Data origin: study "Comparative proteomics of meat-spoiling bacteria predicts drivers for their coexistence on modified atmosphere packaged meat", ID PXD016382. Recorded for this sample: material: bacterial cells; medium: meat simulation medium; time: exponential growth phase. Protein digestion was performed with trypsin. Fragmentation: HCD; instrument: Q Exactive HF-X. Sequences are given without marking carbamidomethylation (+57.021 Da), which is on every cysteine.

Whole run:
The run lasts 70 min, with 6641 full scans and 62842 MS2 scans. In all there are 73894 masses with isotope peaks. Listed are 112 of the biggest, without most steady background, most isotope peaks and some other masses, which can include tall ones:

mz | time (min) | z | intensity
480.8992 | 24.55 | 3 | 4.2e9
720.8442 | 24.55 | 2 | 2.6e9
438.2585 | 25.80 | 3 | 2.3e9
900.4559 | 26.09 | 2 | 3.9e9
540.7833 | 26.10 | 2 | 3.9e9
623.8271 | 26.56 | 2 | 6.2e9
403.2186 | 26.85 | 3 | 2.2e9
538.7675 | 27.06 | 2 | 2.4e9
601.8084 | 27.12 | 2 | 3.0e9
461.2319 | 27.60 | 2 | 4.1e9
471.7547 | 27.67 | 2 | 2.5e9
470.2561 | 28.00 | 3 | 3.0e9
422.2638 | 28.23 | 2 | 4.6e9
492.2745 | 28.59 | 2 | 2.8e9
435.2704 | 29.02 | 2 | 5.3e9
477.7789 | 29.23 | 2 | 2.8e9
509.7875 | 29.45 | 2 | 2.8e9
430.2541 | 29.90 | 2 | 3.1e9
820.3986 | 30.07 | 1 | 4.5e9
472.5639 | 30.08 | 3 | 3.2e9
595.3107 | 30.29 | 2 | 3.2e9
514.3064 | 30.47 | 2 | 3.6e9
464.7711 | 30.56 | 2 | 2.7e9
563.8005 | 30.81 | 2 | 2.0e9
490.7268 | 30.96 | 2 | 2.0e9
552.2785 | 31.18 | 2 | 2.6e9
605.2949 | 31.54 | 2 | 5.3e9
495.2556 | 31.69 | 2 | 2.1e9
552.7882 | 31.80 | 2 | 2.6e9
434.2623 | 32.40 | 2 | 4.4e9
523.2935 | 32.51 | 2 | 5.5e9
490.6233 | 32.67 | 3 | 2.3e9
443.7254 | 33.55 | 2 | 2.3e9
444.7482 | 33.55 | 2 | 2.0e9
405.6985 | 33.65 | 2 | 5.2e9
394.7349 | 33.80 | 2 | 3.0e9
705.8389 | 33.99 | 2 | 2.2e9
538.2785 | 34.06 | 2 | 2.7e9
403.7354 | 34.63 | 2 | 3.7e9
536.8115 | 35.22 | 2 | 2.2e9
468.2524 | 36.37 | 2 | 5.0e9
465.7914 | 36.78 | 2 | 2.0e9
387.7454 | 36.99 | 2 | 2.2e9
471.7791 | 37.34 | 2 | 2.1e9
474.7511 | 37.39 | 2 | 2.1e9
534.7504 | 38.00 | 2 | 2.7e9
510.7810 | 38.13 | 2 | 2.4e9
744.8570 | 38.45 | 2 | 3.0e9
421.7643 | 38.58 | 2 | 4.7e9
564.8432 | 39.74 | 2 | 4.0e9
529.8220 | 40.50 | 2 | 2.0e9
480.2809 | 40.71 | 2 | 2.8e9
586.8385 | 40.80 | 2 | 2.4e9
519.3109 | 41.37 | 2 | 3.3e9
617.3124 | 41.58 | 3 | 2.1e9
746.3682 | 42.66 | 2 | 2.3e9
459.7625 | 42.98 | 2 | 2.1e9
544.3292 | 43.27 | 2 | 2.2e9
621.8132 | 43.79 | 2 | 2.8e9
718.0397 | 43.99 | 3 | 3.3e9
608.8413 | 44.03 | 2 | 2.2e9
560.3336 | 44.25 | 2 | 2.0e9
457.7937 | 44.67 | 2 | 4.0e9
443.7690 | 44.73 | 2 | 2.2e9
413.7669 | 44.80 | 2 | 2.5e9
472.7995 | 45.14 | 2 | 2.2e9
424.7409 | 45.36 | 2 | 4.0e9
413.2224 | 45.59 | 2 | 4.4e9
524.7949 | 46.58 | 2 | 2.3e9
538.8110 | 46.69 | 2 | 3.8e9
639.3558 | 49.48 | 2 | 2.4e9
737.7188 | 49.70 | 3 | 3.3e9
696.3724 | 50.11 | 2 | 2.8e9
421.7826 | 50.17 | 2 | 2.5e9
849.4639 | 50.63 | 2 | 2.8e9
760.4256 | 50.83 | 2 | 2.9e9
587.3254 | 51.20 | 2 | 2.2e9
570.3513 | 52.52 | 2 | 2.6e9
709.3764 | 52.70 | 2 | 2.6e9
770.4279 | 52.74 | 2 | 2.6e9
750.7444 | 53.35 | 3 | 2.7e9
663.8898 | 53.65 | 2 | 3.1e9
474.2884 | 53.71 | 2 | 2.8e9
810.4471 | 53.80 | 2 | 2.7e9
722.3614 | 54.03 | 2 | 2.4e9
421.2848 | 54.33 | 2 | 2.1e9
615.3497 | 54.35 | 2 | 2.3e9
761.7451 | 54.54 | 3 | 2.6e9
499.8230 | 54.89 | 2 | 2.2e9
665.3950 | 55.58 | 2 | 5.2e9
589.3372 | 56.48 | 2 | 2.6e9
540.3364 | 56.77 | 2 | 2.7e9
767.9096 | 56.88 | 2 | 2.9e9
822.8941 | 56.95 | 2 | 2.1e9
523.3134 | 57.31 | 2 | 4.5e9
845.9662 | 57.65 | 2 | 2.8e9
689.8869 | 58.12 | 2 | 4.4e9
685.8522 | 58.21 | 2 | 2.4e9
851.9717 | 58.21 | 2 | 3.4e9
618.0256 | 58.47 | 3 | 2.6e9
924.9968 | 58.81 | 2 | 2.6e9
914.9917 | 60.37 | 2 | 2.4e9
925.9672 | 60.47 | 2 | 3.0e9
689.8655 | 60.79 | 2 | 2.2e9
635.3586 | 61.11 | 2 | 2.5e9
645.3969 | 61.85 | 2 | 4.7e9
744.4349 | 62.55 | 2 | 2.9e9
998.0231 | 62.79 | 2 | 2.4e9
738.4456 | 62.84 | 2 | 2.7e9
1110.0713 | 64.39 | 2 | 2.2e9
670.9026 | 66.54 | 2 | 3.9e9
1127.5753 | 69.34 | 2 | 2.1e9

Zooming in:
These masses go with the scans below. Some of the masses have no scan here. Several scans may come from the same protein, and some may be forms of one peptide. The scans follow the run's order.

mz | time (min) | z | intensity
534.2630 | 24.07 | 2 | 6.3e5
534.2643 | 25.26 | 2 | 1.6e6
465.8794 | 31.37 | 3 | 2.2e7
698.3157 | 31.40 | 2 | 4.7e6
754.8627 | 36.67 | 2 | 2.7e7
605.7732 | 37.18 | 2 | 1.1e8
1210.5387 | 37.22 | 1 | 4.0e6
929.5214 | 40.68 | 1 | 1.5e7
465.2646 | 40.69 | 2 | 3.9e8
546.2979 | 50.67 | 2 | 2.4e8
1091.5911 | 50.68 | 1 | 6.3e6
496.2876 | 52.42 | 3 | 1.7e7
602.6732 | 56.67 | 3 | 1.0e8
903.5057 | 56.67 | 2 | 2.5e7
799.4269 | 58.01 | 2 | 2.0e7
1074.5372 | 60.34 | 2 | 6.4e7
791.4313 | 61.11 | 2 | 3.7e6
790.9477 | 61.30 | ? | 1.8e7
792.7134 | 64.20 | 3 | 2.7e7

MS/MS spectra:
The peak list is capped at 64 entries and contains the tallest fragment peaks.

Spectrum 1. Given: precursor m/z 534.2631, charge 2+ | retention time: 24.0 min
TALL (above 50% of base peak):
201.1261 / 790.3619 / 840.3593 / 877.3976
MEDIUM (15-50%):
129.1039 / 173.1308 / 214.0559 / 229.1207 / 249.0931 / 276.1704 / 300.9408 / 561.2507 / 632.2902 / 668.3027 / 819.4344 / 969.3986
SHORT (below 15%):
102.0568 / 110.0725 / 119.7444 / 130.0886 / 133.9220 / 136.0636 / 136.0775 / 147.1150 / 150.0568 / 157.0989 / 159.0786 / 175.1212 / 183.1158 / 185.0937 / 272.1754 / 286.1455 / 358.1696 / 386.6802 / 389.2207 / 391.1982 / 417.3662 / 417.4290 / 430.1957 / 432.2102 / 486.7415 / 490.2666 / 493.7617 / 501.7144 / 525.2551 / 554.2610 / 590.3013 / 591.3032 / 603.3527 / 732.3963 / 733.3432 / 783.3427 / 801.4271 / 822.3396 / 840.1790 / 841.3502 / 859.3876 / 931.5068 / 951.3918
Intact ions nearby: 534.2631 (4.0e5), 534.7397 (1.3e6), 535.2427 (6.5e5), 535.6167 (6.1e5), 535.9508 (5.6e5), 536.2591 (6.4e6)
Hits:
1. TM[+15.9949]SELTGGQK (prob. 0.90)
From: ATP-binding cassette domain-containing protein (RAK27_02555, A0AAW9JV58)
Fragment matches:
  819.43 y8
  129.10 y1-H2O
  249.09 b2
  603.35 y6
  147.12 y1
  490.27 y5
  525.26 p-H2O++
  732.40 y7
  185.09 b2-CH4SO
  389.22 y4
  130.09 y1-NH3
  102.06 immonium E
  801.43 y8-H2O

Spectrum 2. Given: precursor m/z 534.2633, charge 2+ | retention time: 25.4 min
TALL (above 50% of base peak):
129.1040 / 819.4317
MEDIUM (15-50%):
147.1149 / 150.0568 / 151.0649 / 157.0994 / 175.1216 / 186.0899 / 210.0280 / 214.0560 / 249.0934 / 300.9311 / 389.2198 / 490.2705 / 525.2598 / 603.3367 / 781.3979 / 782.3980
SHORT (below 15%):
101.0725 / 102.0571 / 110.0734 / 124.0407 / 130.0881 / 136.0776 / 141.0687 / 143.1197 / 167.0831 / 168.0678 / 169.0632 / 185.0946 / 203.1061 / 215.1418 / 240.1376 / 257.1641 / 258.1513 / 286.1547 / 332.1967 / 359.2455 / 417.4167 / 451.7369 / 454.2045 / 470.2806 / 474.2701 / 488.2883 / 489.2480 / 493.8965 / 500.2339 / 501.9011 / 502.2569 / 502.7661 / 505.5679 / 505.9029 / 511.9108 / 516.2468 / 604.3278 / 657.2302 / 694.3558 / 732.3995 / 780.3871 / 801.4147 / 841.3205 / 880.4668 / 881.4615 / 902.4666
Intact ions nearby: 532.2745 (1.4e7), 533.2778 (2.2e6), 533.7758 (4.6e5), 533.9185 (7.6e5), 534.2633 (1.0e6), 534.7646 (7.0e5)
The same precursor as scan 1. Recurring here: scan 1's b2, y1, y4, y5, y7 and y8.
Hits:
1. TM[+15.9949]SELTGGQK (prob. 0.99)
From: ATP-binding cassette domain-containing protein (RAK27_02555, A0AAW9JV58)
Fragment matches:
  819.43 y8
  129.10 y1-H2O
  249.09 b2
  490.27 y5
  147.11 y1
  389.22 y4
  525.26 p-H2O++
  185.09 b2-CH4SO
  732.40 y7
  130.09 y1-NH3
  102.06 immonium E
  801.41 y8-H2O
  101.07 immonium Q
  258.15 y2-NH3
  332.20 y3
  257.16 y2-H2O
  902.47 y9-CH4SO

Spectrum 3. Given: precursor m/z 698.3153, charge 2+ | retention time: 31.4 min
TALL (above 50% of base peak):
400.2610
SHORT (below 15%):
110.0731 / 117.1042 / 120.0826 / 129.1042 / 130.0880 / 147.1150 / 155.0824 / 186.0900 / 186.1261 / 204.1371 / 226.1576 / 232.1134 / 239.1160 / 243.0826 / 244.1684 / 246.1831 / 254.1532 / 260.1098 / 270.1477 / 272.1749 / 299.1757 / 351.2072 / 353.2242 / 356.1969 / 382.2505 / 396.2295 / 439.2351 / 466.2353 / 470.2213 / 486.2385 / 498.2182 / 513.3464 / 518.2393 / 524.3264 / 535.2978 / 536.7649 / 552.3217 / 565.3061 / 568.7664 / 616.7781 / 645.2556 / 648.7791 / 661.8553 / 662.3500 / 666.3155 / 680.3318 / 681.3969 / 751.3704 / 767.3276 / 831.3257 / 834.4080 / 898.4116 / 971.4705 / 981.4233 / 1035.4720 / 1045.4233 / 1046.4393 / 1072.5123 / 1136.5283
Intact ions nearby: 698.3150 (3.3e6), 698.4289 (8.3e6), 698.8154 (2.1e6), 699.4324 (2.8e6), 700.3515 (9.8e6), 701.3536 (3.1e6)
Hits:
1. VCTHM[+15.9949]ADVDFGK (prob. 0.99)
From: ATP-binding cassette domain-containing protein (RAK27_02555, A0AAW9JV58)
Fragment matches:
  666.32 p-CH4SO++
  351.21 y3
  204.14 y2
  129.10 y1-H2O
  147.12 y1
  648.78 y11++
  1045.42 b9
  834.41 y8-CH4SO
  518.24 y9++
  260.11 b2
  981.42 b9-CH4SO
  568.77 y10++
  466.24 y4
  565.31 y5
  751.37 y7
  120.08 immonium F
  186.13 y2-H2O
  898.41 y8
  616.78 y11-CH4SO++
  130.09 y1-NH3
  110.07 immonium H
  486.24 y9-CH4SO++
  498.22 b4
  1136.53 y10
  536.76 y10-CH4SO++
  831.33 b7
  971.47 y9-CH4SO
  645.26 b5
  470.22 a4
  1035.47 y9
  767.33 b7-CH4SO
  232.11 a2
  680.33 y6

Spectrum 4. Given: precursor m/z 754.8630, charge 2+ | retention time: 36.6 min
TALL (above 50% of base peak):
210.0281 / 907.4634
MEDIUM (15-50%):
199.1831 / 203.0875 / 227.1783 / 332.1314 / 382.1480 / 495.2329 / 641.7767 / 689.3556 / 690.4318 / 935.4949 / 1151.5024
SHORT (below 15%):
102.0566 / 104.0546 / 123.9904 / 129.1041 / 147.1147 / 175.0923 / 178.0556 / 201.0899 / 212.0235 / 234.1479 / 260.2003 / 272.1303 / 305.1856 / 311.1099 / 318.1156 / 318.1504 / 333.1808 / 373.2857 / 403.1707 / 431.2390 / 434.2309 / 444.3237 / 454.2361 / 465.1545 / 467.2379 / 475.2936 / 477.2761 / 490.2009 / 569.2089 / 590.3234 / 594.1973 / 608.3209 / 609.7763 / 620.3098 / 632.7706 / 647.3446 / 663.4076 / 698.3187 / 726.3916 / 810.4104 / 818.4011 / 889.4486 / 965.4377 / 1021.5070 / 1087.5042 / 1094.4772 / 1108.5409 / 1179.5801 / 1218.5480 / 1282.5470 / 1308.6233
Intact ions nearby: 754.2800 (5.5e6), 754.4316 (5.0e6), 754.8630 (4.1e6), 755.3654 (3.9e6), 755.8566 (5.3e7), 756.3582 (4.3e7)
Hits:
1. IIMGEM[+15.9949]EPDSGSVK (prob. 0.99)
From: ATP-binding cassette domain-containing protein (RAK27_02555, A0AAW9JV58)
Fragment matches:
  199.18 a2
  227.18 b2
  689.36 y7
  1151.50 y11
  641.78 y12++
  1282.55 y12
  104.05 immonium M
  965.44 y9
  477.28 y5
  147.11 y1
  818.40 y8
  1218.55 y12-CH4SO
  129.10 y1-H2O
  1087.50 y11-CH4SO
  318.12 internal-MGE
  609.78 y12-CH4SO++
  698.32 y13++
  465.15 internal-MGEM[+15.9949]
  102.06 immonium E
  632.77 y12-H2O++
  1094.48 y10
Another precursor seems to contribute: MAEASNPYGDGLASK (2+), giving b2 203.09, y2 234.15, y3 305.19, b3 332.13, b4 403.17, y5 475.29, b5 490.20, y6 590.32, y7 647.34, y8 810.41, y9 907.46, y10 1021.51, y11 1108.54, y12 1179.58, y13 1308.62

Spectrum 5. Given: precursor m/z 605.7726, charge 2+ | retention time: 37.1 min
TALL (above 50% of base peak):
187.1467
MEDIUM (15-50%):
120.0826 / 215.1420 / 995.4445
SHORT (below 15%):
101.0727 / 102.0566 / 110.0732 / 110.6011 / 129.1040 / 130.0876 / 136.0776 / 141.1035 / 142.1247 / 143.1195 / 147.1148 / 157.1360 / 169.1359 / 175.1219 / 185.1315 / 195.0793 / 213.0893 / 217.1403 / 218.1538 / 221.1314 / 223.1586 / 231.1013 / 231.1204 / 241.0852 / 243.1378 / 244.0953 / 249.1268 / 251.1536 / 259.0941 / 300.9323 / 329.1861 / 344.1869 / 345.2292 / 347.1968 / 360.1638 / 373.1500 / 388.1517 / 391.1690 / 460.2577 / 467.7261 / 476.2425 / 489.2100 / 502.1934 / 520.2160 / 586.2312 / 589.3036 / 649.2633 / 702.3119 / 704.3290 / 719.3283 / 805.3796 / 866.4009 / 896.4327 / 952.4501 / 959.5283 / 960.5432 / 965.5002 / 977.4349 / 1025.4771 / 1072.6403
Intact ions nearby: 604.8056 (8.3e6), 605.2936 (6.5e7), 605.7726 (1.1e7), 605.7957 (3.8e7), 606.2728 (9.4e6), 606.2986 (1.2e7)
Hits:
1. EEFTDEDGIR (prob. 0.99)
From: ATP-binding cassette domain-containing protein (RAK27_02555, A0AAW9JV58)
Fragment matches:
  120.08 immonium F
  704.33 y6
  805.38 y7
  952.45 y8
  345.23 y3
  259.09 b2
  589.30 y5
  241.09 b2-H2O
  231.10 a2
  460.26 y4
  175.12 y1
  102.06 a1
  388.15 b3-H2O
  467.73 y8-H2O++
  489.21 b4-H2O

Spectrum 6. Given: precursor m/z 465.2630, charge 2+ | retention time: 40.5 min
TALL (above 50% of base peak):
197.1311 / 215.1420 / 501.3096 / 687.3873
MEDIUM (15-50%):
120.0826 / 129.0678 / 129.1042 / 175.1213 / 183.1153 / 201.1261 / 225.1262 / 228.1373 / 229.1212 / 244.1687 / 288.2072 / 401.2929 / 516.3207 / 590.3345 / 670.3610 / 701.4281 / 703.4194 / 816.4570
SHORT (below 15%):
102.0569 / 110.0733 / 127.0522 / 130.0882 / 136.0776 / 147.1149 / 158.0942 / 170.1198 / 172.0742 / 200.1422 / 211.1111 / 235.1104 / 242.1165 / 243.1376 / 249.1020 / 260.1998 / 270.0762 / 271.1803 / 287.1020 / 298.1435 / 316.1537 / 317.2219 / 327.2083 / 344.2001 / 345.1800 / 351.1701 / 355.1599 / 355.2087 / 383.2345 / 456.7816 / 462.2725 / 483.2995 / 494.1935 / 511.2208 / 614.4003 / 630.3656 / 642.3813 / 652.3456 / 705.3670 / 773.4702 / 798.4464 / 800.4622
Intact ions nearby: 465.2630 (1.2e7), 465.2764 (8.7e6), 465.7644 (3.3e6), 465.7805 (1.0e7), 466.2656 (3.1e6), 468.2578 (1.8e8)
Hits:
1. EIGNDLIR (prob. 0.99)
From: ATP-binding cassette domain-containing protein (RAK27_02555, A0AAW9JV58)
Fragment matches:
  687.39 y6
  215.14 a2
  175.12 y1
  516.32 y4
  288.21 y2
  670.36 y6-NH3
  401.29 y3
  225.13 b2-H2O
  511.22 b5-H2O
  630.37 y5
  287.10 internal-GND
  344.20 y6++
  102.06 a1
  271.18 y2-NH3
  243.14 b2
  158.09 y1-NH3
Another precursor seems to contribute: IDSLPSGLK (2+), giving y1 147.11, b2 229.12, y2 260.20, b3 316.15, y3 317.22, y5 501.31, y6 614.40, y7 701.43, y8 816.46

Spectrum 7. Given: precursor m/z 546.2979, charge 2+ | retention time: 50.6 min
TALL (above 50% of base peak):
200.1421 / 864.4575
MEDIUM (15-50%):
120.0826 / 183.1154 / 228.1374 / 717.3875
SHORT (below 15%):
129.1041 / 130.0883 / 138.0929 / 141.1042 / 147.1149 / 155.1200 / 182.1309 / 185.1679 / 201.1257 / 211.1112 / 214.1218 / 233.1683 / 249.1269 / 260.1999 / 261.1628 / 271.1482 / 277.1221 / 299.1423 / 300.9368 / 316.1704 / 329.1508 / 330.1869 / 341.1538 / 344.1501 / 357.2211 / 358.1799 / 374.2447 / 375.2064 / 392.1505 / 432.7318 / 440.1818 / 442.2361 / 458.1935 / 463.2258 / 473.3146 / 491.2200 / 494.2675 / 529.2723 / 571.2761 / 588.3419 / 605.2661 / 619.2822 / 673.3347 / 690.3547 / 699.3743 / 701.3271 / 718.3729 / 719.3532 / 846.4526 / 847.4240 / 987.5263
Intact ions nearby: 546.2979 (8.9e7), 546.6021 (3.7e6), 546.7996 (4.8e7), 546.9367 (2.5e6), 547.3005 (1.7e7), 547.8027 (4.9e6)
Hits:
1. NLFEDVNIK (prob. 0.99)
From: ATP-binding cassette domain-containing protein (RAK27_02555, A0AAW9JV58)
Fragment matches:
  200.14 a2
  864.46 y7
  717.39 y6
  228.14 b2
  120.08 immonium F
  588.34 y5
  374.24 y3
  473.31 y4
  375.21 b3
  147.11 y1
  392.15 internal-FED
  233.17 internal-LF-CO
  699.37 y6-H2O
  129.10 y1-H2O
  329.15 internal-DVN
  357.22 y3-NH3
  277.12 internal-FE
  260.20 y2
  458.19 internal-EDVN
  130.09 y1-NH3
  249.13 internal-FE-CO
  491.22 internal-FEDV
  261.16 internal-LF
  214.12 internal-VN
  358.18 b3-NH3
  432.73 y7++
  847.42 y7-NH3
  211.11 b2-NH3
  846.45 y7-H2O
  701.33 b6-NH3
  344.15 internal-EDV
  442.24 internal-DVNI
  619.28 b5

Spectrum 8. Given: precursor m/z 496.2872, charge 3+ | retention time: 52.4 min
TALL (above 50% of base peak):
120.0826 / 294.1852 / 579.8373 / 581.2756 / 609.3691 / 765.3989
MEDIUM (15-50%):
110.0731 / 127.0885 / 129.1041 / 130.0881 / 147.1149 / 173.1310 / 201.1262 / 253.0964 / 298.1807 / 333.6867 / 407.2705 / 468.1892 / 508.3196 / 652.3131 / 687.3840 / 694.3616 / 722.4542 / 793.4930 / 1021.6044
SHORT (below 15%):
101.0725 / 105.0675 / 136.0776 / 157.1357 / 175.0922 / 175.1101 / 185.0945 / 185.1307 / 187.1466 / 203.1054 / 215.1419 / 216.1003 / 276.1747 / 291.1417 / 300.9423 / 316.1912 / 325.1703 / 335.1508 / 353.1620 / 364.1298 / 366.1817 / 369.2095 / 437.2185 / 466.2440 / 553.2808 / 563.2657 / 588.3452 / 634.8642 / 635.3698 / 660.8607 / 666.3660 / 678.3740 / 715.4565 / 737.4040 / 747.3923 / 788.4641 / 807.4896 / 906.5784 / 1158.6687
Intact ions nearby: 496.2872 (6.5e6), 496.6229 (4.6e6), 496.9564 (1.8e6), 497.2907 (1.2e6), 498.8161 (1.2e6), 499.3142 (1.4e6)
Hits:
1. ISQHDIAITTLFK (prob. 0.99)
From: ATP-binding cassette domain-containing protein (RAK27_02555, A0AAW9JV58)
Fragment matches:
  609.37 y5
  581.28 b5
  294.19 y2
  765.40 b7
  579.84 y10++
  120.08 immonium F
  722.45 y6
  687.38 y12++
  147.11 y1
  793.49 y7
  508.32 y4
  129.10 y1-H2O
  468.19 internal-SQHD
  110.07 immonium H
  298.18 internal-ITT-H2O
  407.27 y3
  694.36 b6
  130.09 y1-NH3
  253.10 internal-HD
  1021.60 y9
  173.13 a2
  201.13 b2
  291.14 b5++
  906.58 y8
  353.16 internal-SQH
  157.14 internal-IA-CO
  215.14 internal-IT
  316.19 internal-ITT
  175.11 internal-TT-CO
  216.10 internal-SQ
  203.11 internal-TT
  1158.67 y10
  185.09 internal-TT-H2O
  276.17 y2-H2O
  553.28 a5
  466.24 b4
  187.15 internal-IT-CO
  335.15 internal-SQH-H2O
  635.37 y11-H2O++ 13C
  563.27 b5-H2O
  634.86 y11-H2O++
  747.39 b7-H2O
  437.22 internal-HDIA
  101.07 immonium Q
  737.40 a7
  185.13 internal-IA
  666.37 a6
  366.18 internal-HDI
  678.37 y12-H2O++

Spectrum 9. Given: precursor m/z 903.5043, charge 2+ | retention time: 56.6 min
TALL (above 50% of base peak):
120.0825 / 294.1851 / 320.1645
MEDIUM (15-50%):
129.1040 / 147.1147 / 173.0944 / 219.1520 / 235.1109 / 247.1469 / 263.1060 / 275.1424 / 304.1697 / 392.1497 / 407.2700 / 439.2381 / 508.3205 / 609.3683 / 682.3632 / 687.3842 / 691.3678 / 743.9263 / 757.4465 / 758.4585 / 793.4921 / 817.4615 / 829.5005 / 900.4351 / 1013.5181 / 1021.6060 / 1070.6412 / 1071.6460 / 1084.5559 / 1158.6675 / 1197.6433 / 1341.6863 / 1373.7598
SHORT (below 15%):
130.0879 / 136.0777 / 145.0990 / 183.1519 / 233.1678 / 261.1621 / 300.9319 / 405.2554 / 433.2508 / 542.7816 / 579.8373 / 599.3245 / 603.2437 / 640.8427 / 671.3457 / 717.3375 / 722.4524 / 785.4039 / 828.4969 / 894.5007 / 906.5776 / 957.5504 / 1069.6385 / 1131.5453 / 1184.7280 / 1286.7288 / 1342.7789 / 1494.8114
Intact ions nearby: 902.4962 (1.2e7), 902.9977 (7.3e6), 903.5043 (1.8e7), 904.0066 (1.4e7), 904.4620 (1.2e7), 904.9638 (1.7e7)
Against scan 8, this peptide measures about 319.15 Da heavier. Shared peaks include scan 8's y5, y6, y7, y8, y9, y10, y10++ and y12++. Shifted by that mass: that scan's b4 to 785.40 (b7 here), b5 to 900.44 (b8 here), b6 to 1013.52 (b9 here), b7 to 1084.56 (b10 here).
Hits:
1. TAFISQHDIAITTLFK (prob. 0.99)
From: ATP-binding cassette domain-containing protein (RAK27_02555, A0AAW9JV58)
Fragment matches:
  320.16 b3
  120.08 immonium F
  294.19 y2
  1158.67 y10
  1373.76 y12
  1084.56 b10
  609.37 y5
  817.46 y14++
  147.11 y1
  687.38 y12++
  173.09 b2
  1021.61 y9
  1197.64 b11
  129.10 y1-H2O
  743.93 y13++
  1013.52 b9
  793.49 y7
  407.27 y3
  900.44 b8
  691.37 b13-H2O++
  508.32 y4
  130.09 y1-NH3
  906.58 y8
  433.25 b4
  894.50 p-H2O++
  542.78 b10++
  722.45 y6
  1286.73 y11
  233.17 internal-FI-CO
  579.84 y10++
  405.26 a4
  261.16 internal-FI
  599.32 b11++
  785.40 b7
  640.84 b12-H2O++
  145.10 a2
  1494.81 b14-H2O

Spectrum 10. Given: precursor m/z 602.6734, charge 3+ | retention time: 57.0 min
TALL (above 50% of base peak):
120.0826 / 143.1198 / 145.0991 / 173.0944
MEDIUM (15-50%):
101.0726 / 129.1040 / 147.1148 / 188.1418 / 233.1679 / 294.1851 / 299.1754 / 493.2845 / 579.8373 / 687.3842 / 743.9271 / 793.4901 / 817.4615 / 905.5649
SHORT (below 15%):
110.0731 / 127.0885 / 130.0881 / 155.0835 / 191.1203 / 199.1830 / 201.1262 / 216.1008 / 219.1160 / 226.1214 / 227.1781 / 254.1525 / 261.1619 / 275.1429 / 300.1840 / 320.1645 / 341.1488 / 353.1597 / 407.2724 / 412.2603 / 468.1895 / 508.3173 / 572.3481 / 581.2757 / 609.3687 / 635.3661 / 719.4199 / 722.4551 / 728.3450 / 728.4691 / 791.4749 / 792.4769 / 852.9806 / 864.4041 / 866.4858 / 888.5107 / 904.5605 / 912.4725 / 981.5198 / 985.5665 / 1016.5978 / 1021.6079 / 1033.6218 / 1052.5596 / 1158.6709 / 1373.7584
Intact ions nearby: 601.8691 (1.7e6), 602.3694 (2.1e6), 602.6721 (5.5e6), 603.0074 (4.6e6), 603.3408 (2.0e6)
Same neutral mass as scan 9, at another charge and at about the same time. Recurring here: scan 9's y7, y9, y10, y10++, y12, y12++, y13++ and y14++.
Hits:
1. TAFISQHDIAITTLFK (prob. 0.99)
From: ATP-binding cassette domain-containing protein (RAK27_02555, A0AAW9JV58)
Fragment matches:
  145.10 a2
  120.08 immonium F
  173.09 b2
  817.46 y14++
  687.38 y12++
  233.17 internal-FI-CO
  579.84 y10++
  743.93 y13++
  294.19 y2
  793.49 y7
  147.11 y1
  101.07 immonium Q
  129.10 y1-H2O
  320.16 b3
  609.37 y5
  1021.61 y9
  261.16 internal-FI
  191.12 internal-AF-CO
  1158.67 y10
  155.08 b2-H2O
  722.46 y6
  110.07 immonium H
  508.32 y4
  130.09 y1-NH3
  468.19 internal-SQHD
  201.13 internal-IS
  219.12 internal-AF
  852.98 y15++
  407.27 y3
  353.16 internal-SQH
  216.10 internal-SQ
  1373.76 y12

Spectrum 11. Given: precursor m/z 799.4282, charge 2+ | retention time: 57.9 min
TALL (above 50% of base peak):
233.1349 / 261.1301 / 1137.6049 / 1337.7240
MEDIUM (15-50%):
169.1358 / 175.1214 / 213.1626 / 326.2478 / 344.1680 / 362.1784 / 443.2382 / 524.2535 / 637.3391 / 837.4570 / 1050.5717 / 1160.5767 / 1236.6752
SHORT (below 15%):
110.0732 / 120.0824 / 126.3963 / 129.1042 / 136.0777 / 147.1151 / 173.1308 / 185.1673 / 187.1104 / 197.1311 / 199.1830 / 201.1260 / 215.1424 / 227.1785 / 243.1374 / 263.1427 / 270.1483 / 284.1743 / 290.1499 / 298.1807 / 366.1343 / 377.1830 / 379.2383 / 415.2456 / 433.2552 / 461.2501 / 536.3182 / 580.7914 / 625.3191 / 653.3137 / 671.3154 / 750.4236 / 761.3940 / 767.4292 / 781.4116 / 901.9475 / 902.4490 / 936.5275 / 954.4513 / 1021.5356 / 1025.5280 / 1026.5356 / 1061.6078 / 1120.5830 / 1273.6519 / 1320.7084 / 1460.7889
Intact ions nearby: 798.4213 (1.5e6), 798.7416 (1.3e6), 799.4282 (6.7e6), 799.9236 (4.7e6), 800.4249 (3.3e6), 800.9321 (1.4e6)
Hits:
1. M[+15.9949]ITVSNVSLLFSDR (prob. 0.99)
From: ATP-binding cassette domain-containing protein (RAK27_02555, A0AAW9JV58)
Fragment matches:
  233.13 a2
  1137.60 y10
  1337.72 y12
  261.13 b2
  837.46 y7
  344.17 b3-H2O
  362.18 b3
  1236.68 y11
  175.12 y1
  524.25 y4
  1050.57 y9
  443.24 b4-H2O
  637.34 y5
  936.53 y8
  377.18 y3
  201.13 internal-TV
  197.13 b2-CH4SO
  173.13 internal-TV-CO
  750.42 y6
  298.18 b3-CH4SO
  120.08 immonium F
  199.18 internal-LL-CO
  761.39 b7
  1320.71 y12-NH3
  461.25 b4
  1120.58 y10-NH3
  767.43 p-CH4SO++
  227.18 internal-LL
  433.26 a4
  215.14 internal-IT
  187.11 internal-VS
  290.15 y2

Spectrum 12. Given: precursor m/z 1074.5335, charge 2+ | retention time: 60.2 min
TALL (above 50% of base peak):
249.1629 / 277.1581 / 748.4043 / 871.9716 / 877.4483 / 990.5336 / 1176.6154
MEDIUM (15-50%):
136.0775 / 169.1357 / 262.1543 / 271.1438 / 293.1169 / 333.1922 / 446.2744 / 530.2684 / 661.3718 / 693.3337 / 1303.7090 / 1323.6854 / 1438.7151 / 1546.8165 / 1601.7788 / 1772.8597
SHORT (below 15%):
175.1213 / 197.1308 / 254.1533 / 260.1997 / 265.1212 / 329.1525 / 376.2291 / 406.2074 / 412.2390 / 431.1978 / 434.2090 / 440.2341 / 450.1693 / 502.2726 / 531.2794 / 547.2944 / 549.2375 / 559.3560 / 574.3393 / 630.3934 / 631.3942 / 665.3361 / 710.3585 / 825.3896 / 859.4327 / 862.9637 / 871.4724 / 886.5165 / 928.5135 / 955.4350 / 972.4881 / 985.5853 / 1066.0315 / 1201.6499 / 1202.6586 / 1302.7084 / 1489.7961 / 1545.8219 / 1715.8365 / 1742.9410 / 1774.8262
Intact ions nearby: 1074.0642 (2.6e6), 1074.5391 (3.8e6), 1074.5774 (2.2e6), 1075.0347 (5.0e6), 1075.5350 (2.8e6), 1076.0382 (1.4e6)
Hits:
1. LYVGNYDFWLESSQLASR (prob. 0.99)
From: ATP-binding cassette domain-containing protein (RAK27_02555, A0AAW9JV58)
Fragment matches:
  277.16 b2
  990.53 y9
  877.45 y8
  1176.62 y10
  249.16 a2
  748.40 y7
  1438.72 y12
  1323.69 y11
  136.08 immonium Y
  333.19 y3
  446.27 y4
  262.15 y2
  530.27 b5-NH3
  661.37 y6
  1772.86 y15
  1601.78 y13
  693.33 b6-NH3
  271.14 internal-VGN
  175.12 y1
  574.34 y5
  376.23 b3
  434.21 internal-YVGN
  547.29 b5
  710.36 b6
  1715.84 y14
  955.44 b8-NH3
  450.17 internal-GNYD
  825.39 b7
  1066.03 p-NH3++
  859.43 y8-H2O

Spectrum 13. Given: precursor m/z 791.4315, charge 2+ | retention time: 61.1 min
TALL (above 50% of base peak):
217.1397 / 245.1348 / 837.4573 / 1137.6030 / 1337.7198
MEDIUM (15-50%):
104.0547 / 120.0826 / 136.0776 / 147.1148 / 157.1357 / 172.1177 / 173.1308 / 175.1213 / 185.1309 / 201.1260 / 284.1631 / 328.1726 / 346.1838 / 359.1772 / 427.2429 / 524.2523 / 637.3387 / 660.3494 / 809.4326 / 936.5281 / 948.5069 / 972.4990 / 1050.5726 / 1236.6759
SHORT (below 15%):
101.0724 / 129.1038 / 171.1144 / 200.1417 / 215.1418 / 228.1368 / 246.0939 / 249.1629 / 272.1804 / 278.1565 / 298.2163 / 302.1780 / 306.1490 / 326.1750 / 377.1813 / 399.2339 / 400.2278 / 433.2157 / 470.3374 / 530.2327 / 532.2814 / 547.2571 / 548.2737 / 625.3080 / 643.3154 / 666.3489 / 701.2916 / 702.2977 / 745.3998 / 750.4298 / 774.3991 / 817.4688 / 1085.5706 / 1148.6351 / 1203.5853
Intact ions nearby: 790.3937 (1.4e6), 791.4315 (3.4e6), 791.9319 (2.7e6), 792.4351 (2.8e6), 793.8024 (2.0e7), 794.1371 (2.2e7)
Against scan 11, the neutral mass is about 15.99 Da lighter. The peaks in common include scan 11's y5, y6, y7, y8, y9, y10, y11 and y12. Moved by the same mass: that scan's b2 to 245.13, b3 to 346.18, b7 to 745.40.
Hits:
1. MITVSNVSLLFSDR (prob. 0.99)
From: ATP-binding cassette domain-containing protein (RAK27_02555, A0AAW9JV58)
Fragment matches:
  217.14 a2
  1137.60 y10
  837.46 y7
  245.13 b2
  1337.72 y12
  328.17 b3-H2O
  120.08 immonium F
  346.18 b3
  173.13 internal-TV-CO
  1050.57 y9
  1236.68 y11
  524.25 y4
  936.53 y8
  175.12 y1
  427.24 b4-H2O
  637.34 y5
  104.05 immonium M
  201.13 internal-TV
  377.18 y3
  215.14 internal-IT
  750.43 y6
  532.28 b5
  745.40 b7

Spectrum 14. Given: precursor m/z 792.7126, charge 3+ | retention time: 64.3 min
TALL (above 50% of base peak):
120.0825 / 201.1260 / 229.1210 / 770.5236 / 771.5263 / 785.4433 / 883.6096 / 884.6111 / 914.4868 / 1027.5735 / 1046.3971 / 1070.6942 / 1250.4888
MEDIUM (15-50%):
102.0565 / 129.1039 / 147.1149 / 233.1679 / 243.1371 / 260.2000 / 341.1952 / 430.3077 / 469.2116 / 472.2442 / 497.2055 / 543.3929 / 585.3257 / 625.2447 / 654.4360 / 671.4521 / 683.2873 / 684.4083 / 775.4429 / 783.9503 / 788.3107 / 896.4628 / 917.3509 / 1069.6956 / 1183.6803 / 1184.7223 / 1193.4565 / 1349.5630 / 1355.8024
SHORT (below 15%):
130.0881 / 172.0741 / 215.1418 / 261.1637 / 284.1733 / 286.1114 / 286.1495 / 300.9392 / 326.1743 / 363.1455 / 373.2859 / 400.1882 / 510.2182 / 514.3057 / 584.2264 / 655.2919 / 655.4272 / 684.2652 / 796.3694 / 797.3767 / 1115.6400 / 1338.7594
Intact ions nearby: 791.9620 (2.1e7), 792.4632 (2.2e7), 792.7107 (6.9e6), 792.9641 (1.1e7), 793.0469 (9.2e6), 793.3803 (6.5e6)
Hits:
1. [-17.0265]-QNHFDYEEFGVLETVIMGHK (prob. 0.99)
From: ATP-binding cassette domain-containing protein (RAK27_02555, A0AAW9JV58)
Fragment matches:
  120.08 immonium F
  1250.49 b10
  1046.40 b8
  914.49 y8
  785.44 y7
  1027.57 y9
  147.11 y1
  585.33 y5
  917.35 b7
  472.24 y4
  1349.56 b11
  129.10 y1-H2O
  341.20 y3
  625.24 b5
  788.31 b6
  1193.46 b9
  102.06 immonium E
  130.09 y1-NH3
  510.22 b4
  284.17 y2
  363.15 b3
Another precursor seems to contribute: VEGNNWLVQLGILK (2+), giving b2 229.12, y2 260.20, y3 373.29, b4 400.19, y4 430.31, y5 543.39, y6 671.45, y7 770.52, y8 883.61, y9 1069.70

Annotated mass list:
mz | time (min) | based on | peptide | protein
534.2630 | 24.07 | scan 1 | TM[+15.9949]SELTGGQK | ATP-binding cassette domain-containing protein (A0AAW9JV58)
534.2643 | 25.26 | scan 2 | TM[+15.9949]SELTGGQK | ATP-binding cassette domain-containing protein (A0AAW9JV58)
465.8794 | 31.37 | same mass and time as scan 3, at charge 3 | VCTHM[+15.9949]ADVDFGK | ATP-binding cassette domain-containing protein (A0AAW9JV58)
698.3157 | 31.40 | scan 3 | VCTHM[+15.9949]ADVDFGK | ATP-binding cassette domain-containing protein (A0AAW9JV58)
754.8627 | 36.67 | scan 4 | IIMGEM[+15.9949]EPDSGSVK | ATP-binding cassette domain-containing protein (A0AAW9JV58)
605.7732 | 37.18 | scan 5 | EEFTDEDGIR | ATP-binding cassette domain-containing protein (A0AAW9JV58)
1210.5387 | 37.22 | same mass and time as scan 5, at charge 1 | EEFTDEDGIR | ATP-binding cassette domain-containing protein (A0AAW9JV58)
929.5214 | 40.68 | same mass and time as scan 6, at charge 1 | EIGNDLIR | ATP-binding cassette domain-containing protein (A0AAW9JV58)
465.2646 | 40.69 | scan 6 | EIGNDLIR | ATP-binding cassette domain-containing protein (A0AAW9JV58)
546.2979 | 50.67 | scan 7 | NLFEDVNIK | ATP-binding cassette domain-containing protein (A0AAW9JV58)
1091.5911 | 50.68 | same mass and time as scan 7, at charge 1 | NLFEDVNIK | ATP-binding cassette domain-containing protein (A0AAW9JV58)
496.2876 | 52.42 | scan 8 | ISQHDIAITTLFK | ATP-binding cassette domain-containing protein (A0AAW9JV58)
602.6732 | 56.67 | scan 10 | TAFISQHDIAITTLFK | ATP-binding cassette domain-containing protein (A0AAW9JV58)
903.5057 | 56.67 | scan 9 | TAFISQHDIAITTLFK | ATP-binding cassette domain-containing protein (A0AAW9JV58)
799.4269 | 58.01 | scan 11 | M[+15.9949]ITVSNVSLLFSDR | ATP-binding cassette domain-containing protein (A0AAW9JV58)
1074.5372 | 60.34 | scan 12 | LYVGNYDFWLESSQLASR | ATP-binding cassette domain-containing protein (A0AAW9JV58)
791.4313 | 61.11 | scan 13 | MITVSNVSLLFSDR | ATP-binding cassette domain-containing protein (A0AAW9JV58)
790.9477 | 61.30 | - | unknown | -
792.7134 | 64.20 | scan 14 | [-17.0265]-QNHFDYEEFGVLETVIMGHK | ATP-binding cassette domain-containing protein (A0AAW9JV58)

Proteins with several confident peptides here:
- Scans 1, 2, 3, 4, 5, 6, 7, 8, 9, 10, 11, 12, 13 and 14: 11 peptides of ATP-binding cassette domain-containing protein (RAK27_02555, A0AAW9JV58). These scans cover residues 1-23, 71-90, 106-115, 152-161, 218-229, 232-249, 314-321 and 348-377 of its 542 residues.